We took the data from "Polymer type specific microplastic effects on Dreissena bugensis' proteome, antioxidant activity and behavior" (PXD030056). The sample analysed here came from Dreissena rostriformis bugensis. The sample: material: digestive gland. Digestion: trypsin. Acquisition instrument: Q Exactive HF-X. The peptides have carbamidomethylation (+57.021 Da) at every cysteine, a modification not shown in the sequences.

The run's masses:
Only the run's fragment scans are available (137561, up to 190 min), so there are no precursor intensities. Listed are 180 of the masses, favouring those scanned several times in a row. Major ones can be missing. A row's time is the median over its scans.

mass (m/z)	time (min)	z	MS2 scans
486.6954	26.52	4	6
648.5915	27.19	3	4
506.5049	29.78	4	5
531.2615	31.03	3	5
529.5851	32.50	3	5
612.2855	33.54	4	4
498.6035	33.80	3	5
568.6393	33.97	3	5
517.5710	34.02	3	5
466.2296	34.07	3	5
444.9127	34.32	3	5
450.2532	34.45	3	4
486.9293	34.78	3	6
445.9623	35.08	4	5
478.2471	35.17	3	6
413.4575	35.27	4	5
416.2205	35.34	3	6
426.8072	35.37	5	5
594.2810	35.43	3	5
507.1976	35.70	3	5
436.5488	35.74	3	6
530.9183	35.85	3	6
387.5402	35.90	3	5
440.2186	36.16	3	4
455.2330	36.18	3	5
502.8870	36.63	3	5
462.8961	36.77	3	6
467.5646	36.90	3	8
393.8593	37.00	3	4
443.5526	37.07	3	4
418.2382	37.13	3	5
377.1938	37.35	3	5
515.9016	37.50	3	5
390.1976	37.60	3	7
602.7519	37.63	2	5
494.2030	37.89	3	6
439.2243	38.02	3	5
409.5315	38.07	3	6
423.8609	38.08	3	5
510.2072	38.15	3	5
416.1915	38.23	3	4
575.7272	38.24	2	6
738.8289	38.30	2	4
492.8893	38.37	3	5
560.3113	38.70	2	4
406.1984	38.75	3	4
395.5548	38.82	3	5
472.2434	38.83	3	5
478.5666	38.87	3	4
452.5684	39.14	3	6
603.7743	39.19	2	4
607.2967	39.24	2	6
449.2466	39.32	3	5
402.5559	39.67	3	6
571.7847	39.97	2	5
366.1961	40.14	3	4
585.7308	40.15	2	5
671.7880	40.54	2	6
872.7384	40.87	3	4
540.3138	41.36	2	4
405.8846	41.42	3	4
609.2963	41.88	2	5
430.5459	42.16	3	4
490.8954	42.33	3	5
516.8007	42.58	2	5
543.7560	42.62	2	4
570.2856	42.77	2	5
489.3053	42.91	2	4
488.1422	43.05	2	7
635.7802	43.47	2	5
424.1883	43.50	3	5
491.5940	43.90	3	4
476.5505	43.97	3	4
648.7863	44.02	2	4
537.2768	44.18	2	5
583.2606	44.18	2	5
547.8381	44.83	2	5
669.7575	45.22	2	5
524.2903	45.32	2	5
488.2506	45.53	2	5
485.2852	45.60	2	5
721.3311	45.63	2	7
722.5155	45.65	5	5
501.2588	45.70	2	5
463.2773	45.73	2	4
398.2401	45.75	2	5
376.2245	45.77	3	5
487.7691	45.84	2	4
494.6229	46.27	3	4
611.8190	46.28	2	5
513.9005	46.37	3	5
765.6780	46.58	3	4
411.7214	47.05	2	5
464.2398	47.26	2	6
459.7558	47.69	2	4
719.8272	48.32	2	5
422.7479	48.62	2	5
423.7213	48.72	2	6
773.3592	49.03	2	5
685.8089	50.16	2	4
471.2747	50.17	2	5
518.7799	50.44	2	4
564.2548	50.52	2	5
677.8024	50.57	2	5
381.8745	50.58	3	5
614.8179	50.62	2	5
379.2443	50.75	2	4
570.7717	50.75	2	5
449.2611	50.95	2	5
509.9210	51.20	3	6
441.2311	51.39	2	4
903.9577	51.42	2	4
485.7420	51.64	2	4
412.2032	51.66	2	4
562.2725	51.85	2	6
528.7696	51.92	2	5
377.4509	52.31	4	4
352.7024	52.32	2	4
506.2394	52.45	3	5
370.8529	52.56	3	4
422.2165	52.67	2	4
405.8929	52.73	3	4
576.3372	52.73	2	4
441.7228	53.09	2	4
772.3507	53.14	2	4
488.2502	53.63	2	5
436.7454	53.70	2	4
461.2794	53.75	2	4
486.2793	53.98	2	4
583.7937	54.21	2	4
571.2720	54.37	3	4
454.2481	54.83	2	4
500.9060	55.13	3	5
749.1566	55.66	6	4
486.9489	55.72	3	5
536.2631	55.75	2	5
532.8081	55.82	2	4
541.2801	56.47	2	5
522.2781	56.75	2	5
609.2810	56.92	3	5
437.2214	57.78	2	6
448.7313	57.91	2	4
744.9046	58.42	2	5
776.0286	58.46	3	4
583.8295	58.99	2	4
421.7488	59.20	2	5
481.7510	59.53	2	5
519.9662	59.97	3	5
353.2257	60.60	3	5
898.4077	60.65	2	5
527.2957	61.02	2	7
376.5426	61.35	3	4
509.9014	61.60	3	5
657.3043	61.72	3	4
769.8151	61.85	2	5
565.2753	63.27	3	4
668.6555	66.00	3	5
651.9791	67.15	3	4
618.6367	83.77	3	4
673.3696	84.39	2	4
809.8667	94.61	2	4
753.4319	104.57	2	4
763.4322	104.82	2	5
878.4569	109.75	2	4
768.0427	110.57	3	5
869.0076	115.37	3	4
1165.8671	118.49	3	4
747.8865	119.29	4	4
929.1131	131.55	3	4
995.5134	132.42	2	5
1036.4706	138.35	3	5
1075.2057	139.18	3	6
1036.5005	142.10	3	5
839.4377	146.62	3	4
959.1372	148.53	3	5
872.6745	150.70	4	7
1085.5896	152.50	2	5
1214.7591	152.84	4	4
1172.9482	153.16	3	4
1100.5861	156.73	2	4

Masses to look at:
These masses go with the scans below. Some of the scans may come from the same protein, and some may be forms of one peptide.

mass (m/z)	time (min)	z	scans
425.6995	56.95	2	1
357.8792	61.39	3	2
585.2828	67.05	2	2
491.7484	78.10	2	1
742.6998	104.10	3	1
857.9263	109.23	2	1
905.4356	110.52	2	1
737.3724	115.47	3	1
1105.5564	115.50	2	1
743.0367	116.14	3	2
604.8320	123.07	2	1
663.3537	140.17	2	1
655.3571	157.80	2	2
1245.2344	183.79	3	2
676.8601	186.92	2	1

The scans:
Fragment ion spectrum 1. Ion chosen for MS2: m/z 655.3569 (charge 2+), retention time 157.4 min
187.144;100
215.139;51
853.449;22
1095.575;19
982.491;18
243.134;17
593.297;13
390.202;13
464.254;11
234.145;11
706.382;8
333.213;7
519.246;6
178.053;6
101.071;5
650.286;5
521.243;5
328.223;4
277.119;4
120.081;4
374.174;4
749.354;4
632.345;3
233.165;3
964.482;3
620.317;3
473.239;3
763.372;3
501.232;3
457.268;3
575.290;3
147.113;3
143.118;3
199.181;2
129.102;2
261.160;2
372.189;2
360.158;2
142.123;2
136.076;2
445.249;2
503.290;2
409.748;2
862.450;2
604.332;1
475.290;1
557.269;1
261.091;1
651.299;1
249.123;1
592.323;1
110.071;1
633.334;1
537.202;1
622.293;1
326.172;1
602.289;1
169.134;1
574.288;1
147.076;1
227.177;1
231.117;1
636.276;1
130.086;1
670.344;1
Sequence: TIIEFIEMVSK, 99%
Protein: Cytosol aminopeptidase (DPMN_167154, A0A9D4IYI9, Dreissena polymorpha)
Ions assigned:
| m/z | ion |
|---|---|
| 147.113 | y1 |
| 234.145 | y2 |
| 333.213 | y3 |
| 464.254 | y4 |
| 593.297 | y5 |
| 706.382 | y6 |
| 853.449 | y7 |
| 982.491 | y8 |
| 1095.575 | y9 |
| 215.139 | b2 |
| 328.223 | b3 |
| 457.268 | b4 |
| 604.332 | b5 |
| 129.102 | y1-H2O |
| 130.086 | y1-NH3 |
| 575.290 | y5-H2O |
| 964.482 | y8-H2O |
| 187.144 | a2 |
| 199.181 | internal-II-CO |
| 227.177 | internal-II |
| 231.117 | internal-MV |
| 233.165 | internal-FI-CO |
| 243.134 | internal-IE |
| 249.123 | internal-EF-CO |
| 261.091 | internal-EM |
| 261.160 | internal-FI |
| 277.119 | internal-EF |
| 360.158 | internal-EMV |
| 372.189 | internal-IEF-H2O |
| 374.174 | internal-IEM |
| 390.202 | internal-IEF |
| 473.239 | internal-IEMV |
| 503.290 | internal-IIEF |
| 519.246 | internal-EFIE |
| 521.243 | internal-FIEM |
| 120.081 | imm(F) |

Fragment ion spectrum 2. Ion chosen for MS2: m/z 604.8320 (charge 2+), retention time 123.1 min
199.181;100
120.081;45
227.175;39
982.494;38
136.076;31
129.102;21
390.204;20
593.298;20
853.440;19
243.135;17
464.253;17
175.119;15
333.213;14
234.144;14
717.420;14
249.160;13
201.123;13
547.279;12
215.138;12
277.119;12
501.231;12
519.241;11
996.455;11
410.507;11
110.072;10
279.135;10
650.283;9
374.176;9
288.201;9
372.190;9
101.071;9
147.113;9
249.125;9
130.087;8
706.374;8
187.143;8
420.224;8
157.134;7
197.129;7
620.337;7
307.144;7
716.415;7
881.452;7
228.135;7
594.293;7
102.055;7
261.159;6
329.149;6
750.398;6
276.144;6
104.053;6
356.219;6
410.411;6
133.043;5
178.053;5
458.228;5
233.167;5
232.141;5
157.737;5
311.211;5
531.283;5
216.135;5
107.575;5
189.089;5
Relative to scan 1, the neutral mass is about 101.05 Da lighter. Recurring here: scan 1's y1, y2, y3, y4, y5, y6, y7 and y8. Shifted by that mass: scan 1's b3 to 227.175 (b2 here), b4 to 356.219 (b3 here).
Sequence: IIEFIEMVSK, 99%
Protein: Cytosol aminopeptidase (DPMN_167154, A0A9D4IYI9, Dreissena polymorpha)
Ions assigned:
| m/z | ion |
|---|---|
| 147.113 | y1 |
| 234.144 | y2 |
| 333.213 | y3 |
| 464.253 | y4 |
| 593.298 | y5 |
| 706.374 | y6 |
| 853.440 | y7 |
| 982.494 | y8 |
| 227.175 | b2 |
| 356.219 | b3 |
| 129.102 | y1-H2O |
| 130.087 | y1-NH3 |
| 216.135 | y2-H2O |
| 199.181 | a2 |
| 215.138 | internal-IE-CO |
| 233.167 | internal-FI-CO |
| 243.135 | internal-IE |
| 249.125 | internal-EF-CO |
| 261.159 | internal-FI |
| 277.119 | internal-EF |
| 372.190 | internal-IEF-H2O |
| 374.176 | internal-IEM |
| 390.204 | internal-IEF |
| 519.241 | internal-EFIE |
| 102.055 | imm(E) |
| 104.053 | imm(M) |
| 120.081 | imm(F) |

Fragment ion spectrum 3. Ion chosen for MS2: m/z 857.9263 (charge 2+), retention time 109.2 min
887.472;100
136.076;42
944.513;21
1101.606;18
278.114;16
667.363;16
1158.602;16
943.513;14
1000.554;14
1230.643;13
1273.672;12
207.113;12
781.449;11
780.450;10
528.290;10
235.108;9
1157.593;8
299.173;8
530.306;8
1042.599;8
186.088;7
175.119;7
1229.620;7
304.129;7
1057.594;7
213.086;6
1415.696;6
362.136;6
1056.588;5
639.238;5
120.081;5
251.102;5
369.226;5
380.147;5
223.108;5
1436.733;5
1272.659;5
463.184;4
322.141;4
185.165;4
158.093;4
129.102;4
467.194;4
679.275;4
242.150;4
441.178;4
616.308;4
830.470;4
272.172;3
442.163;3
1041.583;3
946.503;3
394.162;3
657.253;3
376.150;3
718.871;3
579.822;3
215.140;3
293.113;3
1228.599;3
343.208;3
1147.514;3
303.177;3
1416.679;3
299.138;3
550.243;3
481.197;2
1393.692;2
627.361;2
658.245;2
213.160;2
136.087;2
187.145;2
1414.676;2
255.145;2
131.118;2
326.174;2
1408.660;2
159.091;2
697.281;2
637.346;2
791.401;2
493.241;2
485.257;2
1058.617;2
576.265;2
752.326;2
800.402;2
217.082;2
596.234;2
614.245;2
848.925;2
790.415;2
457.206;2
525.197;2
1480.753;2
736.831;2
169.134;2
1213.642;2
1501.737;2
Sequence: SFSYETLPYVGGAAPR, 75%
Ions assigned:
| m/z | ion |
|---|---|
| 175.119 | y1 |
| 272.172 | y2 |
| 343.208 | y3 |
| 528.290 | y6 |
| 627.361 | y7 |
| 790.415 | y8 |
| 887.472 | y9 |
| 1000.554 | y10 |
| 1101.606 | y11 |
| 1230.643 | y12 |
| 1393.692 | y13 |
| 1480.753 | y14 |
| 235.108 | b2 |
| 322.141 | b3 |
| 614.245 | b5 |
| 158.093 | y1-NH3 |
| 255.145 | y2-NH3 |
| 304.129 | b3-H2O |
| 467.194 | b4-H2O |
| 596.234 | b5-H2O |
| 697.281 | b6-H2O |
| 207.113 | a2 |
| 848.925 | prec-H2O++ |
| 186.088 | internal-GGA |
| 187.145 | internal-TL-CO |
| 215.140 | internal-TL |
| 223.108 | internal-SY-CO |
| 251.102 | internal-SY |
| 293.113 | internal-YE |
| 362.136 | internal-SYE-H2O |
| 376.150 | internal-YET-H2O |
| 380.147 | internal-SYE |
| 394.162 | internal-YET |
| 481.197 | internal-SYET |
| 120.081 | imm(F) |
| 136.076 | imm(Y) |

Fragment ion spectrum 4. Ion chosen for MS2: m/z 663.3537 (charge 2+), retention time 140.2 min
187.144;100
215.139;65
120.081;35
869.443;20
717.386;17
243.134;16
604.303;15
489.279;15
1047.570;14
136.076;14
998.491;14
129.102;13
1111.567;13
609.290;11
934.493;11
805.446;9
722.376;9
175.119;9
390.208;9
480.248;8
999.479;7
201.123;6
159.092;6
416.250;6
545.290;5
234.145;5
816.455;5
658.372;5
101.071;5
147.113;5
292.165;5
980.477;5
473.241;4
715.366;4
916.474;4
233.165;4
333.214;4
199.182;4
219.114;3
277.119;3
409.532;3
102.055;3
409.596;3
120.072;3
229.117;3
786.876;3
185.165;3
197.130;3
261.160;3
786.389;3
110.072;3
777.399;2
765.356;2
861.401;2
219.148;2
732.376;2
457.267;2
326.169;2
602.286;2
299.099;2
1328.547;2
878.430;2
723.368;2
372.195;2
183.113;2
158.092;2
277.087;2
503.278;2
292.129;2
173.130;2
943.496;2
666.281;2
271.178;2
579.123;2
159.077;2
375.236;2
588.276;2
Against scan 1, this peptide measures about 15.99 Da heavier. Shared peaks include scan 1's b2, b4, y1, y2 and y3. Shifted by that mass: that scan's y4 to 480.248, y5 to 609.290, y6 to 722.376, y7 to 869.443, y8 to 998.491.
Sequence: TIIEFIEM[Oxidation]VSK, 99%
Protein: Cytosol aminopeptidase (DPMN_167154, A0A9D4IYI9, Dreissena polymorpha)
Ions assigned:
| m/z | ion |
|---|---|
| 147.113 | y1 |
| 234.145 | y2 |
| 333.214 | y3 |
| 480.248 | y4 |
| 609.290 | y5 |
| 722.376 | y6 |
| 869.443 | y7 |
| 998.491 | y8 |
| 1111.567 | y9 |
| 215.139 | b2 |
| 457.267 | b4 |
| 129.102 | y1-H2O |
| 416.250 | y4-CH4SO |
| 545.290 | y5-CH4SO |
| 658.372 | y6-CH4SO |
| 805.446 | y7-CH4SO |
| 934.493 | y8-CH4SO |
| 980.477 | y8-H2O |
| 1047.570 | y9-CH4SO |
| 197.130 | b2-H2O |
| 187.144 | a2 |
| 233.165 | internal-FI-CO |
| 243.134 | internal-IE |
| 261.160 | internal-FI |
| 277.087 | internal-EM[Oxidation] |
| 277.119 | internal-EF |
| 102.055 | imm(E) |
| 120.081 | imm(F) |

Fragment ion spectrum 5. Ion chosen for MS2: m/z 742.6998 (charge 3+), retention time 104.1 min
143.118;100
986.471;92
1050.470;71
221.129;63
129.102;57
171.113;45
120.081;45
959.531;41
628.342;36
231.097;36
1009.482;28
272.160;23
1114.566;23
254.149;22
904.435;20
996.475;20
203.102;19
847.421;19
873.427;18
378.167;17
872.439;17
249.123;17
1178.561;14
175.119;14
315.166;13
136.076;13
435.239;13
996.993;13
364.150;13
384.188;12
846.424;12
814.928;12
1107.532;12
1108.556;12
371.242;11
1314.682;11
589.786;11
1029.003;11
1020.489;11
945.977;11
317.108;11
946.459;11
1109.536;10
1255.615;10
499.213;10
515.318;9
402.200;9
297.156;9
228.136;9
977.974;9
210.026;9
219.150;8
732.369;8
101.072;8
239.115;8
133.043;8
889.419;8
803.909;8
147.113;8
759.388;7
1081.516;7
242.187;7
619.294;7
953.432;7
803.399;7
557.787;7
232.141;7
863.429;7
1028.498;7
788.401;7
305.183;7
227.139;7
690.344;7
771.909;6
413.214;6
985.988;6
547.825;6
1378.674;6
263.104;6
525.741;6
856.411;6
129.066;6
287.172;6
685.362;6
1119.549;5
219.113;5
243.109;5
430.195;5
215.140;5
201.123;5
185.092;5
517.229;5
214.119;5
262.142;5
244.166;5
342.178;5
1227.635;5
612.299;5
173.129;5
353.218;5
Sequence: GITFDSGGISIKPSANMDLM[Oxidation]R, 90% / GITFDSGGISIKPSANM[Oxidation]DLMR, 5%
The peaks do not settle the modification site.
Protein: Cytosol aminopeptidase (DPMN_167154, A0A9D4IYI9, Dreissena polymorpha)
Ions assigned, assuming the first:
| m/z | ion |
|---|---|
| 175.119 | y1 |
| 435.239 | y3 |
| 953.432 | y8 |
| 1050.470 | y9 |
| 525.741 | y9++ |
| 1178.561 | y10 |
| 589.786 | y10++ |
| 1378.674 | y12 |
| 803.399 | y15++ |
| 904.435 | y17++ |
| 977.974 | y18++ |
| 1028.498 | y19++ |
| 171.113 | b2 |
| 272.160 | b3 |
| 371.242 | y3-CH4SO |
| 889.419 | y8-CH4SO |
| 986.471 | y9-CH4SO |
| 517.229 | y9-NH3++ |
| 1114.566 | y10-CH4SO |
| 557.787 | y10-CH4SO++ |
| 1314.682 | y12-CH4SO |
| 872.439 | y17-CH4SO++ |
| 945.977 | y18-CH4SO++ |
| 254.149 | b3-H2O |
| 628.342 | b13-H2O++ |
| 143.118 | a2 |
| 244.166 | a3 |
| 228.136 | internal-GGI |
| 315.166 | internal-SGGI |
| 317.108 | internal-DSGG |
| 364.150 | internal-TFD |
| 120.081 | imm(F) |
| 1029.003 | y19++ isotope |

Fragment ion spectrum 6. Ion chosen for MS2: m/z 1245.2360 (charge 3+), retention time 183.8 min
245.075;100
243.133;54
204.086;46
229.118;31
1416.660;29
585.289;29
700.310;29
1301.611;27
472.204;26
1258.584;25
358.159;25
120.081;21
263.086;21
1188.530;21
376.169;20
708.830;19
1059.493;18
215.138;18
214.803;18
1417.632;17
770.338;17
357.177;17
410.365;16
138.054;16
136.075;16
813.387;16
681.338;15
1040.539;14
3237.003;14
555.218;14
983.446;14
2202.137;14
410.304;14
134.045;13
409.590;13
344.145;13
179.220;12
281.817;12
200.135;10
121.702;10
Sequence: no reliable match

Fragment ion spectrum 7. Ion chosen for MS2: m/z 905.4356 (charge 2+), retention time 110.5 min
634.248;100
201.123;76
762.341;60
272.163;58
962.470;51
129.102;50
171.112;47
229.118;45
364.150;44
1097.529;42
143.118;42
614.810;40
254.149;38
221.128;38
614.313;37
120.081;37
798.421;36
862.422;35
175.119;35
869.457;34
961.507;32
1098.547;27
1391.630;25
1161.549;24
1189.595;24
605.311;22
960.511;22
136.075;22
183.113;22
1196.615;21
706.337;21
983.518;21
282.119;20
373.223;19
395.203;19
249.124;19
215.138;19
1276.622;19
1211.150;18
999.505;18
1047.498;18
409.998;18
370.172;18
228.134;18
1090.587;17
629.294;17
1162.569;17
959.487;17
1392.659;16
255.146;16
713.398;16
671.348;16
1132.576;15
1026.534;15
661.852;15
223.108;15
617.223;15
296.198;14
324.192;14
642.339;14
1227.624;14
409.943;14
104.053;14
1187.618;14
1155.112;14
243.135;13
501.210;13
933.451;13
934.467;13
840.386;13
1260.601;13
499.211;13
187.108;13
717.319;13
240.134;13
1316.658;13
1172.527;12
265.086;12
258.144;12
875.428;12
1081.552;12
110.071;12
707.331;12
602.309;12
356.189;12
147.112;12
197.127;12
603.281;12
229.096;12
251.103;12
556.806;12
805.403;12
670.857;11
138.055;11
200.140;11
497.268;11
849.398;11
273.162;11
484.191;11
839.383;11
Compared with scan 5, the neutral mass is about 416.22 Da lighter. Recurring here: that scan's b2 and b3. Moved by the same mass: that scan's y9 to 634.248 (y6 here), y10 to 762.341 (y7 here), y12 to 962.470 (y9 here).
Sequence: GITFDSGGISIKPSANMD, 99%
Protein: Cytosol aminopeptidase (DPMN_167154, A0A9D4IYI9, Dreissena polymorpha)
Ions assigned:
| m/z | ion |
|---|---|
| 265.086 | y2 |
| 634.248 | y6 |
| 762.341 | y7 |
| 875.428 | y8 |
| 962.470 | y9 |
| 1132.576 | y11 |
| 1189.595 | y12 |
| 1276.622 | y13 |
| 1391.630 | y14 |
| 171.112 | b2 |
| 272.163 | b3 |
| 617.223 | y6-NH3 |
| 254.149 | b3-H2O |
| 603.281 | b6-H2O |
| 717.319 | b8-H2O |
| 143.118 | a2 |
| 228.134 | internal-GGI |
| 240.134 | internal-GIS-H2O |
| 258.144 | internal-GIS |
| 364.150 | internal-TFD |
| 370.172 | internal-PSAN |
| 501.210 | internal-PSANM |
| 104.053 | imm(M) |
| 120.081 | imm(F) |

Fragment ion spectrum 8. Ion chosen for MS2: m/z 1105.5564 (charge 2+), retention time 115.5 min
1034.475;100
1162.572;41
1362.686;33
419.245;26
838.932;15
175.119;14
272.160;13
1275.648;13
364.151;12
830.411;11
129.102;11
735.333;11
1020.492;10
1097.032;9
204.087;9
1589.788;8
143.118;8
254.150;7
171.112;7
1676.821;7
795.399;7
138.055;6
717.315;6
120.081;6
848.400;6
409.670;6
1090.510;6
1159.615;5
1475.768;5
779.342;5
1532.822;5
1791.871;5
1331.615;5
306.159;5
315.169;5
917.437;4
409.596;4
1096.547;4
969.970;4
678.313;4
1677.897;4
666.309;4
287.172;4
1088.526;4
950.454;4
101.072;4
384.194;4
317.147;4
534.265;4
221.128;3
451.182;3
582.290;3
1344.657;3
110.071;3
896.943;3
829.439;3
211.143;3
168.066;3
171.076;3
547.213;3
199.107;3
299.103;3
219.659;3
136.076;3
Relative to scan 5, the neutral mass is about 15.98 Da lighter. Shared peaks include that scan's b2, b3 and y1. Moved by the same mass, divided by the ion's charge: that scan's y9 to 1034.475, y10 to 1162.572, y12 to 1362.686, y15++ to 795.399, y18++ to 969.970.
Sequence: GITFDSGGISIKPSANMDLMR, 99%
Protein: Cytosol aminopeptidase (DPMN_167154, A0A9D4IYI9, Dreissena polymorpha)
Ions assigned:
| m/z | ion |
|---|---|
| 175.119 | y1 |
| 306.159 | y2 |
| 419.245 | y3 |
| 779.342 | y6 |
| 1034.475 | y9 |
| 1162.572 | y10 |
| 1275.648 | y11 |
| 1362.686 | y12 |
| 1475.768 | y13 |
| 1532.822 | y14 |
| 1589.788 | y15 |
| 795.399 | y15++ |
| 969.970 | y18++ |
| 1020.492 | y19++ |
| 171.112 | b2 |
| 272.160 | b3 |
| 534.265 | b5 |
| 678.313 | b7 |
| 735.333 | b8 |
| 848.400 | b9 |
| 1676.821 | b17 |
| 838.932 | b17++ |
| 1791.871 | b18 |
| 1344.657 | y12-H2O |
| 254.150 | b3-H2O |
| 717.315 | b8-H2O |
| 830.411 | b9-H2O |
| 917.437 | b10-H2O |
| 1159.615 | b12-NH3 |
| 143.118 | a2 |
| 1096.547 | prec-H2O++ |
| 1097.032 | prec-NH3++ |
| 315.169 | internal-SGGI |
| 364.151 | internal-TFD |
| 451.182 | internal-TFDS |
| 120.081 | imm(F) |

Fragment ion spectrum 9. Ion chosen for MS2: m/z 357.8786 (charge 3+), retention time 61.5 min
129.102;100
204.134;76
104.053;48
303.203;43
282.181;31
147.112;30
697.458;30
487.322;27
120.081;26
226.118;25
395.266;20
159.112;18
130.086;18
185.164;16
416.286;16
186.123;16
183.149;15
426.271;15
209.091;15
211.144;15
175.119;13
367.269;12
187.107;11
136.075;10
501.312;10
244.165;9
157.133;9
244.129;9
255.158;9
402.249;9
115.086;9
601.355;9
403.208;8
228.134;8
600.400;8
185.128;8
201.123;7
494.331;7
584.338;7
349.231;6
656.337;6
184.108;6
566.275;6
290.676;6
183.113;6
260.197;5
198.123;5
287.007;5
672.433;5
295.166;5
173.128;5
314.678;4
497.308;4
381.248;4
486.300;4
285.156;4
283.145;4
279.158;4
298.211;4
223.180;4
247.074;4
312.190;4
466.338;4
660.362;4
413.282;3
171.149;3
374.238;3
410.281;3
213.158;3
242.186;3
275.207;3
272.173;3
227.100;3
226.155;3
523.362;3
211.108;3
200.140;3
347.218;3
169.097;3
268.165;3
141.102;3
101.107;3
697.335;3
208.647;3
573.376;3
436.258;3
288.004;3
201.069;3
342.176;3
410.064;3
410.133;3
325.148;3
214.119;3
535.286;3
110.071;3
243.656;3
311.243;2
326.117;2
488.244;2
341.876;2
Sequence: MDKPLALVGK, 99%
Protein: Cytosol aminopeptidase (DPMN_167154, A0A9D4IYI9, Dreissena polymorpha)
Ions assigned:
| m/z | ion |
|---|---|
| 147.112 | y1 |
| 204.134 | y2 |
| 303.203 | y3 |
| 416.286 | y4 |
| 208.647 | y4++ |
| 487.322 | y5 |
| 244.165 | y5++ |
| 697.458 | y7 |
| 349.231 | y7++ |
| 413.282 | y8++ |
| 247.074 | b2 |
| 656.337 | b6 |
| 129.102 | y1-H2O |
| 130.086 | y1-NH3 |
| 186.123 | y2-H2O |
| 187.107 | y2-NH3 |
| 282.181 | internal-PLA |
| 298.211 | internal-LAL |
| 395.266 | internal-PLAL |
| 494.331 | internal-PLALV |
| 101.107 | imm(K) |
| 104.053 | imm(M) |

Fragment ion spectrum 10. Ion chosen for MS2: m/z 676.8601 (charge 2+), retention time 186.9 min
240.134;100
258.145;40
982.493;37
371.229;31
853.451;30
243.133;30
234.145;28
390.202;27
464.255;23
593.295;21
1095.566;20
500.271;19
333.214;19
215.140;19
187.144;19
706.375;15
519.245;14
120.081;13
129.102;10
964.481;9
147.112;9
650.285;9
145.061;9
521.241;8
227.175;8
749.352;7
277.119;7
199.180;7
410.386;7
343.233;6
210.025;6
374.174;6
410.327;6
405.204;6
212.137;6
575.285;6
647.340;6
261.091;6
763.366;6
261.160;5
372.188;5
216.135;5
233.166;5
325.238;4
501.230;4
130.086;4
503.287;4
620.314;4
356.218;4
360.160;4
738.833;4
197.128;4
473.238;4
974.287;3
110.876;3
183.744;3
Relative to scan 1, this peptide measures about 43.01 Da heavier. Recurring here: scan 1's y2, y3, y4, y5, y6, y7, y8 and y9. Moved by the same mass: that scan's b2 to 258.145, b3 to 371.229, b4 to 500.271, b5 to 647.340.
Sequence: [Carbamyl]-TIIEFIEMVSK, 90%
Protein: Cytosol aminopeptidase (DPMN_167154, A0A9D4IYI9, Dreissena polymorpha)
Ions assigned:
| m/z | ion |
|---|---|
| 147.112 | y1 |
| 234.145 | y2 |
| 333.214 | y3 |
| 464.255 | y4 |
| 593.295 | y5 |
| 706.375 | y6 |
| 853.451 | y7 |
| 982.493 | y8 |
| 1095.566 | y9 |
| 145.061 | b1 |
| 258.145 | b2 |
| 371.229 | b3 |
| 500.271 | b4 |
| 647.340 | b5 |
| 129.102 | y1-H2O |
| 130.086 | y1-NH3 |
| 216.135 | y2-H2O |
| 575.285 | y5-H2O |
| 964.481 | y8-H2O |
| 240.134 | b2-H2O |
| 343.233 | a3 |
| 199.180 | internal-II-CO |
| 215.140 | internal-IE-CO |
| 227.175 | internal-II |
| 233.166 | internal-FI-CO |
| 243.133 | internal-IE |
| 261.091 | internal-EM |
| 261.160 | internal-FI |
| 277.119 | internal-EF |
| 356.218 | internal-IIE |
| 360.160 | internal-EMV |
| 374.174 | internal-IEM |
| 390.202 | internal-IEF |
| 503.287 | internal-IIEF |
| 519.245 | internal-EFIE |
| 521.241 | internal-FIEM |
| 120.081 | imm(F) |

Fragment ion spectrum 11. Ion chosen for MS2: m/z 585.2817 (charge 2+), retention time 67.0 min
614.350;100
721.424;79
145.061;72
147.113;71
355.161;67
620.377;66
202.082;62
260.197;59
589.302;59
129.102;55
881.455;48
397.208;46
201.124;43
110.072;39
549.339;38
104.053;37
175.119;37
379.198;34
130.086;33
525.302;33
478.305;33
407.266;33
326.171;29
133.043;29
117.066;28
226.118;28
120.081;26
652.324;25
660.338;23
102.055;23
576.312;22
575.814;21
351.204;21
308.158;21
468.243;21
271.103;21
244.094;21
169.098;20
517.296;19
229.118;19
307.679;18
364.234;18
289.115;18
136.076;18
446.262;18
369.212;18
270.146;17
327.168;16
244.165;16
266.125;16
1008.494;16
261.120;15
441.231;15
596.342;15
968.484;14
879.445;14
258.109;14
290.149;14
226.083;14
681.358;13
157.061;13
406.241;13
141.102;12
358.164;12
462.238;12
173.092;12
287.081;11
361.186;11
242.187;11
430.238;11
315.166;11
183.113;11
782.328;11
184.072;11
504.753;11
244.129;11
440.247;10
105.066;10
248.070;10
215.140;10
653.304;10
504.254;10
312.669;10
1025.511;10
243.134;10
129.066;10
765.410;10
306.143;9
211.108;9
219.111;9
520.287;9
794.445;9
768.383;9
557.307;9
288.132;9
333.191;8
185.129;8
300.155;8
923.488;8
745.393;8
Sequence: SGGSCTAAAFLK, 99%
Protein: Cytosol aminopeptidase (DPMN_167154, A0A9D4IYI9, Dreissena polymorpha)
Ions assigned:
| m/z | ion |
|---|---|
| 147.113 | y1 |
| 260.197 | y2 |
| 407.266 | y3 |
| 478.305 | y4 |
| 549.339 | y5 |
| 620.377 | y6 |
| 721.424 | y7 |
| 881.455 | y8 |
| 441.231 | y8++ |
| 968.484 | y9 |
| 1025.511 | y10 |
| 145.061 | b2 |
| 202.082 | b3 |
| 289.115 | b4 |
| 129.102 | y1-H2O |
| 130.086 | y1-NH3 |
| 242.187 | y2-H2O |
| 504.254 | y10-H2O++ |
| 184.072 | b3-H2O |
| 271.103 | b4-H2O |
| 117.066 | a2 |
| 261.120 | a4 |
| 226.118 | internal-TAA-H2O |
| 244.129 | internal-TAA |
| 290.149 | internal-AAF |
| 315.166 | internal-TAAA |
| 361.186 | internal-AAAF |
| 120.081 | imm(F) |
| 133.043 | imm(C(cam)) |
| 504.753 | y10-H2O++ isotope |

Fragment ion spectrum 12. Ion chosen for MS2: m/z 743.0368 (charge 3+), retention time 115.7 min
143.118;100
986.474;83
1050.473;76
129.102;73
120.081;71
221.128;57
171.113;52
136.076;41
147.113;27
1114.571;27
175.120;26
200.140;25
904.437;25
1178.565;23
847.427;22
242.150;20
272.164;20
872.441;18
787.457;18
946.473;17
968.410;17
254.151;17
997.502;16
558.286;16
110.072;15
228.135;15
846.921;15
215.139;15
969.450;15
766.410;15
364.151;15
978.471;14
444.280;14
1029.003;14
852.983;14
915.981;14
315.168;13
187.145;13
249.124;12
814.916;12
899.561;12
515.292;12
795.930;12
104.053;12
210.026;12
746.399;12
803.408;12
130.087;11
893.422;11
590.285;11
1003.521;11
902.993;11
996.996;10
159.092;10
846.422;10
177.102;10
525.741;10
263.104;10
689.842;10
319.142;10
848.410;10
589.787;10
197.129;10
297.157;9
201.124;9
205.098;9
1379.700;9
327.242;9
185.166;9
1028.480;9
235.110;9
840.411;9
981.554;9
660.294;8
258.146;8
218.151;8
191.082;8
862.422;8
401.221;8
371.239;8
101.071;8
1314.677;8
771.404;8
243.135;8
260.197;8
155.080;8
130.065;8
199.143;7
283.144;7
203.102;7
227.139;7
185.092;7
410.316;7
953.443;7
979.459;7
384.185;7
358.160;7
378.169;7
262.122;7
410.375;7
Sequence: GITFDSGGISIKPSANM[Oxidation]DLMR with an M+1 precursor, 65% / GITFDSGGISIKPSANMDLM[Oxidation]R with an M+1 precursor, 30%
The peaks do not settle the modification site.
Protein: Cytosol aminopeptidase (DPMN_167154, A0A9D4IYI9, Dreissena polymorpha)
Ions assigned, assuming the first:
| m/z | ion |
|---|---|
| 175.120 | y1 |
| 1050.473 | y9 |
| 525.741 | y9++ |
| 1178.565 | y10 |
| 589.787 | y10++ |
| 689.842 | y12++ |
| 746.399 | y13++ |
| 803.408 | y15++ |
| 1028.480 | y19++ |
| 171.113 | b2 |
| 272.164 | b3 |
| 848.410 | b9 |
| 846.921 | b17++ |
| 904.437 | b18++ |
| 986.474 | y9-CH4SO |
| 1114.571 | y10-CH4SO |
| 1314.677 | y12-CH4SO |
| 969.450 | y18-NH3++ |
| 254.151 | b3-H2O |
| 401.221 | b4-H2O |
| 660.294 | b7-H2O |
| 143.118 | a2 |
| 228.135 | internal-GGI |
| 258.146 | internal-GIS |
| 315.168 | internal-SGGI |
| 364.151 | internal-TFD |
| 104.053 | imm(M) |
| 120.081 | imm(F) |
| 590.285 | y10++ isotope |
| 847.427 | b17++ isotope |

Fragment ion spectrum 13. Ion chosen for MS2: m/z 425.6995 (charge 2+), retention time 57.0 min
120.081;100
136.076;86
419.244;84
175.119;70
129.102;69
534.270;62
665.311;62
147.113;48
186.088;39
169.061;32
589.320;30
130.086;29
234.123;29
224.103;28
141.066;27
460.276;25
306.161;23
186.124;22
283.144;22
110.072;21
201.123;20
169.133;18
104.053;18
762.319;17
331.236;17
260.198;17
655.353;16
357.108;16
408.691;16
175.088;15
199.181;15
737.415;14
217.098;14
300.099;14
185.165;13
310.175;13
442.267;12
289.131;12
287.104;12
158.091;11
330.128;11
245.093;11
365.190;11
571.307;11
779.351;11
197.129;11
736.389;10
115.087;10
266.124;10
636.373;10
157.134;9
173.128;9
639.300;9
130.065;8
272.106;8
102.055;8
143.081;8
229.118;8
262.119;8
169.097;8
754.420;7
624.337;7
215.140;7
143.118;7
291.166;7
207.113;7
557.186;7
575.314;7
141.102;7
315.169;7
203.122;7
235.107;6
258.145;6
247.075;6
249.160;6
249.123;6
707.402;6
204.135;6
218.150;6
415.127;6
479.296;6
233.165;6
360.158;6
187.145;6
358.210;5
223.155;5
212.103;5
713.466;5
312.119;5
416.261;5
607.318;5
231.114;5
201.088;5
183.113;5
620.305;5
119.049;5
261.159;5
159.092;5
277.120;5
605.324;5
Against scan 8, the neutral mass is about 1359.71 Da lighter. Shared peaks include that scan's y1, y2, y3 and y6.
Sequence: ANMDLMR, 99%
Protein: Cytosol aminopeptidase (DPMN_167154, A0A9D4IYI9, Dreissena polymorpha)
Ions assigned:
| m/z | ion |
|---|---|
| 175.119 | y1 |
| 306.161 | y2 |
| 419.244 | y3 |
| 534.270 | y4 |
| 665.311 | y5 |
| 779.351 | y6 |
| 186.088 | b2 |
| 169.061 | b2-NH3 |
| 300.099 | b3-NH3 |
| 415.127 | b4-NH3 |
| 158.091 | a2 |
| 289.131 | a3 |
| 360.158 | internal-MDL |
| 104.053 | imm(M) |

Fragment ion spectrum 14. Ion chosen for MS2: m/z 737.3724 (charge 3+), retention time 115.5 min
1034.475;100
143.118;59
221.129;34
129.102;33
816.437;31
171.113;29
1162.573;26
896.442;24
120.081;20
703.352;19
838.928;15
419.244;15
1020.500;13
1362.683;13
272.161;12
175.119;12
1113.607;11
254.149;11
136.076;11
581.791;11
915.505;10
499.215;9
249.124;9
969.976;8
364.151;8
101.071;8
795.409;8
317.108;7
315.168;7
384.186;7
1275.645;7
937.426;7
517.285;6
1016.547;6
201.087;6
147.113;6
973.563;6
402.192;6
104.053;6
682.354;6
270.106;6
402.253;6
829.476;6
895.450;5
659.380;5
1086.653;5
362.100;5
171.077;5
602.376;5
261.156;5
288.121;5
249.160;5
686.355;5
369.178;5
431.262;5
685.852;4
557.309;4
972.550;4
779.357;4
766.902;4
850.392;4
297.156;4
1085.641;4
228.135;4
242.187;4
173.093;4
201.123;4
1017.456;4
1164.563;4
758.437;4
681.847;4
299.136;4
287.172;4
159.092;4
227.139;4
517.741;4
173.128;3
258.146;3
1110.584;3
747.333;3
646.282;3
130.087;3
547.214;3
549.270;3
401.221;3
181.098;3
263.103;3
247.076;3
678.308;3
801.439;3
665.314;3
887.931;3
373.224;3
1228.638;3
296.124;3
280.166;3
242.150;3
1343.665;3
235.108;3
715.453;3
Same neutral mass as scan 8, at another charge and at about the same time. Recurring here: scan 8's y6, y9, y10, y11, y12, y15++, y18++ and y19++.
Sequence: GITFDSGGISIKPSANMDLMR, 99%
Protein: Cytosol aminopeptidase (DPMN_167154, A0A9D4IYI9, Dreissena polymorpha)
Ions assigned:
| m/z | ion |
|---|---|
| 175.119 | y1 |
| 419.244 | y3 |
| 665.314 | y5 |
| 779.357 | y6 |
| 850.392 | y7 |
| 937.426 | y8 |
| 1034.475 | y9 |
| 517.741 | y9++ |
| 1162.573 | y10 |
| 581.791 | y10++ |
| 1275.645 | y11 |
| 1362.683 | y12 |
| 681.847 | y12++ |
| 766.902 | y14++ |
| 795.409 | y15++ |
| 969.976 | y18++ |
| 1020.500 | y19++ |
| 171.113 | b2 |
| 272.161 | b3 |
| 678.308 | b7 |
| 838.928 | b17++ |
| 896.442 | b18++ |
| 1017.456 | y9-NH3 |
| 254.149 | b3-H2O |
| 401.221 | b4-H2O |
| 887.931 | b18-NH3++ |
| 143.118 | a2 |
| 173.128 | internal-IS-CO |
| 201.123 | internal-IS |
| 221.129 | internal-TF-CO |
| 228.135 | internal-GGI |
| 235.108 | internal-FD-CO |
| 242.187 | internal-IK |
| 249.124 | internal-TF |
| 258.146 | internal-GIS |
| 263.103 | internal-FD |
| 315.168 | internal-SGGI |
| 317.108 | internal-DSGG |
| 364.151 | internal-TFD |
| 104.053 | imm(M) |
| 120.081 | imm(F) |
| 682.354 | y12++ isotope |
Probable co-eluting peptide: MDDPTVLWDQVR, charge 2, m/z 737.85; its peaks: b2 247.076, b3 362.100, y5 703.352, y6 816.437, y7 915.505, y9 1113.607, y10 1228.638, y11 1343.665

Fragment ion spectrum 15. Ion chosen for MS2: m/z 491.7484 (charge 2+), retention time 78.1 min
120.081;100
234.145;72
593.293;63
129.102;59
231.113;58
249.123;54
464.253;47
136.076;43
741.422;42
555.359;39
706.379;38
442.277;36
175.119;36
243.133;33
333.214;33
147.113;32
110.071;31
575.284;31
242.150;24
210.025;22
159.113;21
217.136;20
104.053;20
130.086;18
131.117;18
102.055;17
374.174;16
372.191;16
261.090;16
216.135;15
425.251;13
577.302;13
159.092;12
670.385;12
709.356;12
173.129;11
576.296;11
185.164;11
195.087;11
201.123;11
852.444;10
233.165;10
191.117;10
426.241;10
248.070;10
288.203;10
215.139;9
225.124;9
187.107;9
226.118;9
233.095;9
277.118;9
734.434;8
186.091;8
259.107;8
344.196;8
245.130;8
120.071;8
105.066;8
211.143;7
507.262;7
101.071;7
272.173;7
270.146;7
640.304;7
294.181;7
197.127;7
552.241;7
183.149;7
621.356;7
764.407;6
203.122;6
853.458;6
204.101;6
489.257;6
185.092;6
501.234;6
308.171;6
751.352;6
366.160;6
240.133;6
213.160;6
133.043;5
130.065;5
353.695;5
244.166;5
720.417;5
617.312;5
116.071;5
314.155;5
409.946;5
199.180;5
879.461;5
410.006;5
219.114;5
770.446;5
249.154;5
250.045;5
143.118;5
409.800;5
Against scan 2, the neutral mass is about 226.17 Da lighter. Recurring here: scan 2's y1, y2, y3, y4, y5 and y6.
Sequence: EFIEMVSK, 99%
Protein: Cytosol aminopeptidase (DPMN_167154, A0A9D4IYI9, Dreissena polymorpha)
Ions assigned:
| m/z | ion |
|---|---|
| 147.113 | y1 |
| 234.145 | y2 |
| 333.214 | y3 |
| 464.253 | y4 |
| 593.293 | y5 |
| 706.379 | y6 |
| 353.695 | y6++ |
| 277.118 | b2 |
| 129.102 | y1-H2O |
| 130.086 | y1-NH3 |
| 216.135 | y2-H2O |
| 575.284 | y5-H2O |
| 259.107 | b2-H2O |
| 372.191 | b3-H2O |
| 501.234 | b4-H2O |
| 102.055 | a1 |
| 249.123 | a2 |
| 374.174 | internal-IEM |
| 104.053 | imm(M) |
| 120.081 | imm(F) |

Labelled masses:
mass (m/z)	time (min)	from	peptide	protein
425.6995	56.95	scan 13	ANMDLMR	Cytosol aminopeptidase (A0A9D4IYI9)
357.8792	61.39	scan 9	MDKPLALVGK	Cytosol aminopeptidase (A0A9D4IYI9)
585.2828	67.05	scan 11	SGGSCTAAAFLK	Cytosol aminopeptidase (A0A9D4IYI9)
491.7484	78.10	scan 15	EFIEMVSK	Cytosol aminopeptidase (A0A9D4IYI9)
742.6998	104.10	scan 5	GITFDSGGISIKPSANMDLM[Oxidation]R (site uncertain)	Cytosol aminopeptidase (A0A9D4IYI9)
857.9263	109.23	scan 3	SFSYETLPYVGGAAPR (uncertain)	-
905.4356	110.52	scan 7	GITFDSGGISIKPSANMD	Cytosol aminopeptidase (A0A9D4IYI9)
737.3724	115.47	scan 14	GITFDSGGISIKPSANMDLMR	Cytosol aminopeptidase (A0A9D4IYI9)
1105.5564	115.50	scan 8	GITFDSGGISIKPSANMDLMR	Cytosol aminopeptidase (A0A9D4IYI9)
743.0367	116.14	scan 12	GITFDSGGISIKPSANM[Oxidation]DLMR with an M+1 precursor (site uncertain)	Cytosol aminopeptidase (A0A9D4IYI9)
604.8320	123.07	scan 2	IIEFIEMVSK	Cytosol aminopeptidase (A0A9D4IYI9)
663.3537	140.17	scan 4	TIIEFIEM[Oxidation]VSK	Cytosol aminopeptidase (A0A9D4IYI9)
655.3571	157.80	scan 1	TIIEFIEMVSK	Cytosol aminopeptidase (A0A9D4IYI9)
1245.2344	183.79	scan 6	not assigned	-
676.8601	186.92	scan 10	[Carbamyl]-TIIEFIEMVSK	Cytosol aminopeptidase (A0A9D4IYI9)

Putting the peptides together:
- Scans 1, 2, 4, 5, 7, 8, 9, 10, 11, 12, 13, 14 and 15: 8 peptides of Cytosol aminopeptidase (DPMN_167154, A0A9D4IYI9, Dreissena polymorpha). These scans cover residues 256-286, 442-453 and 490-500 of its 505 residues.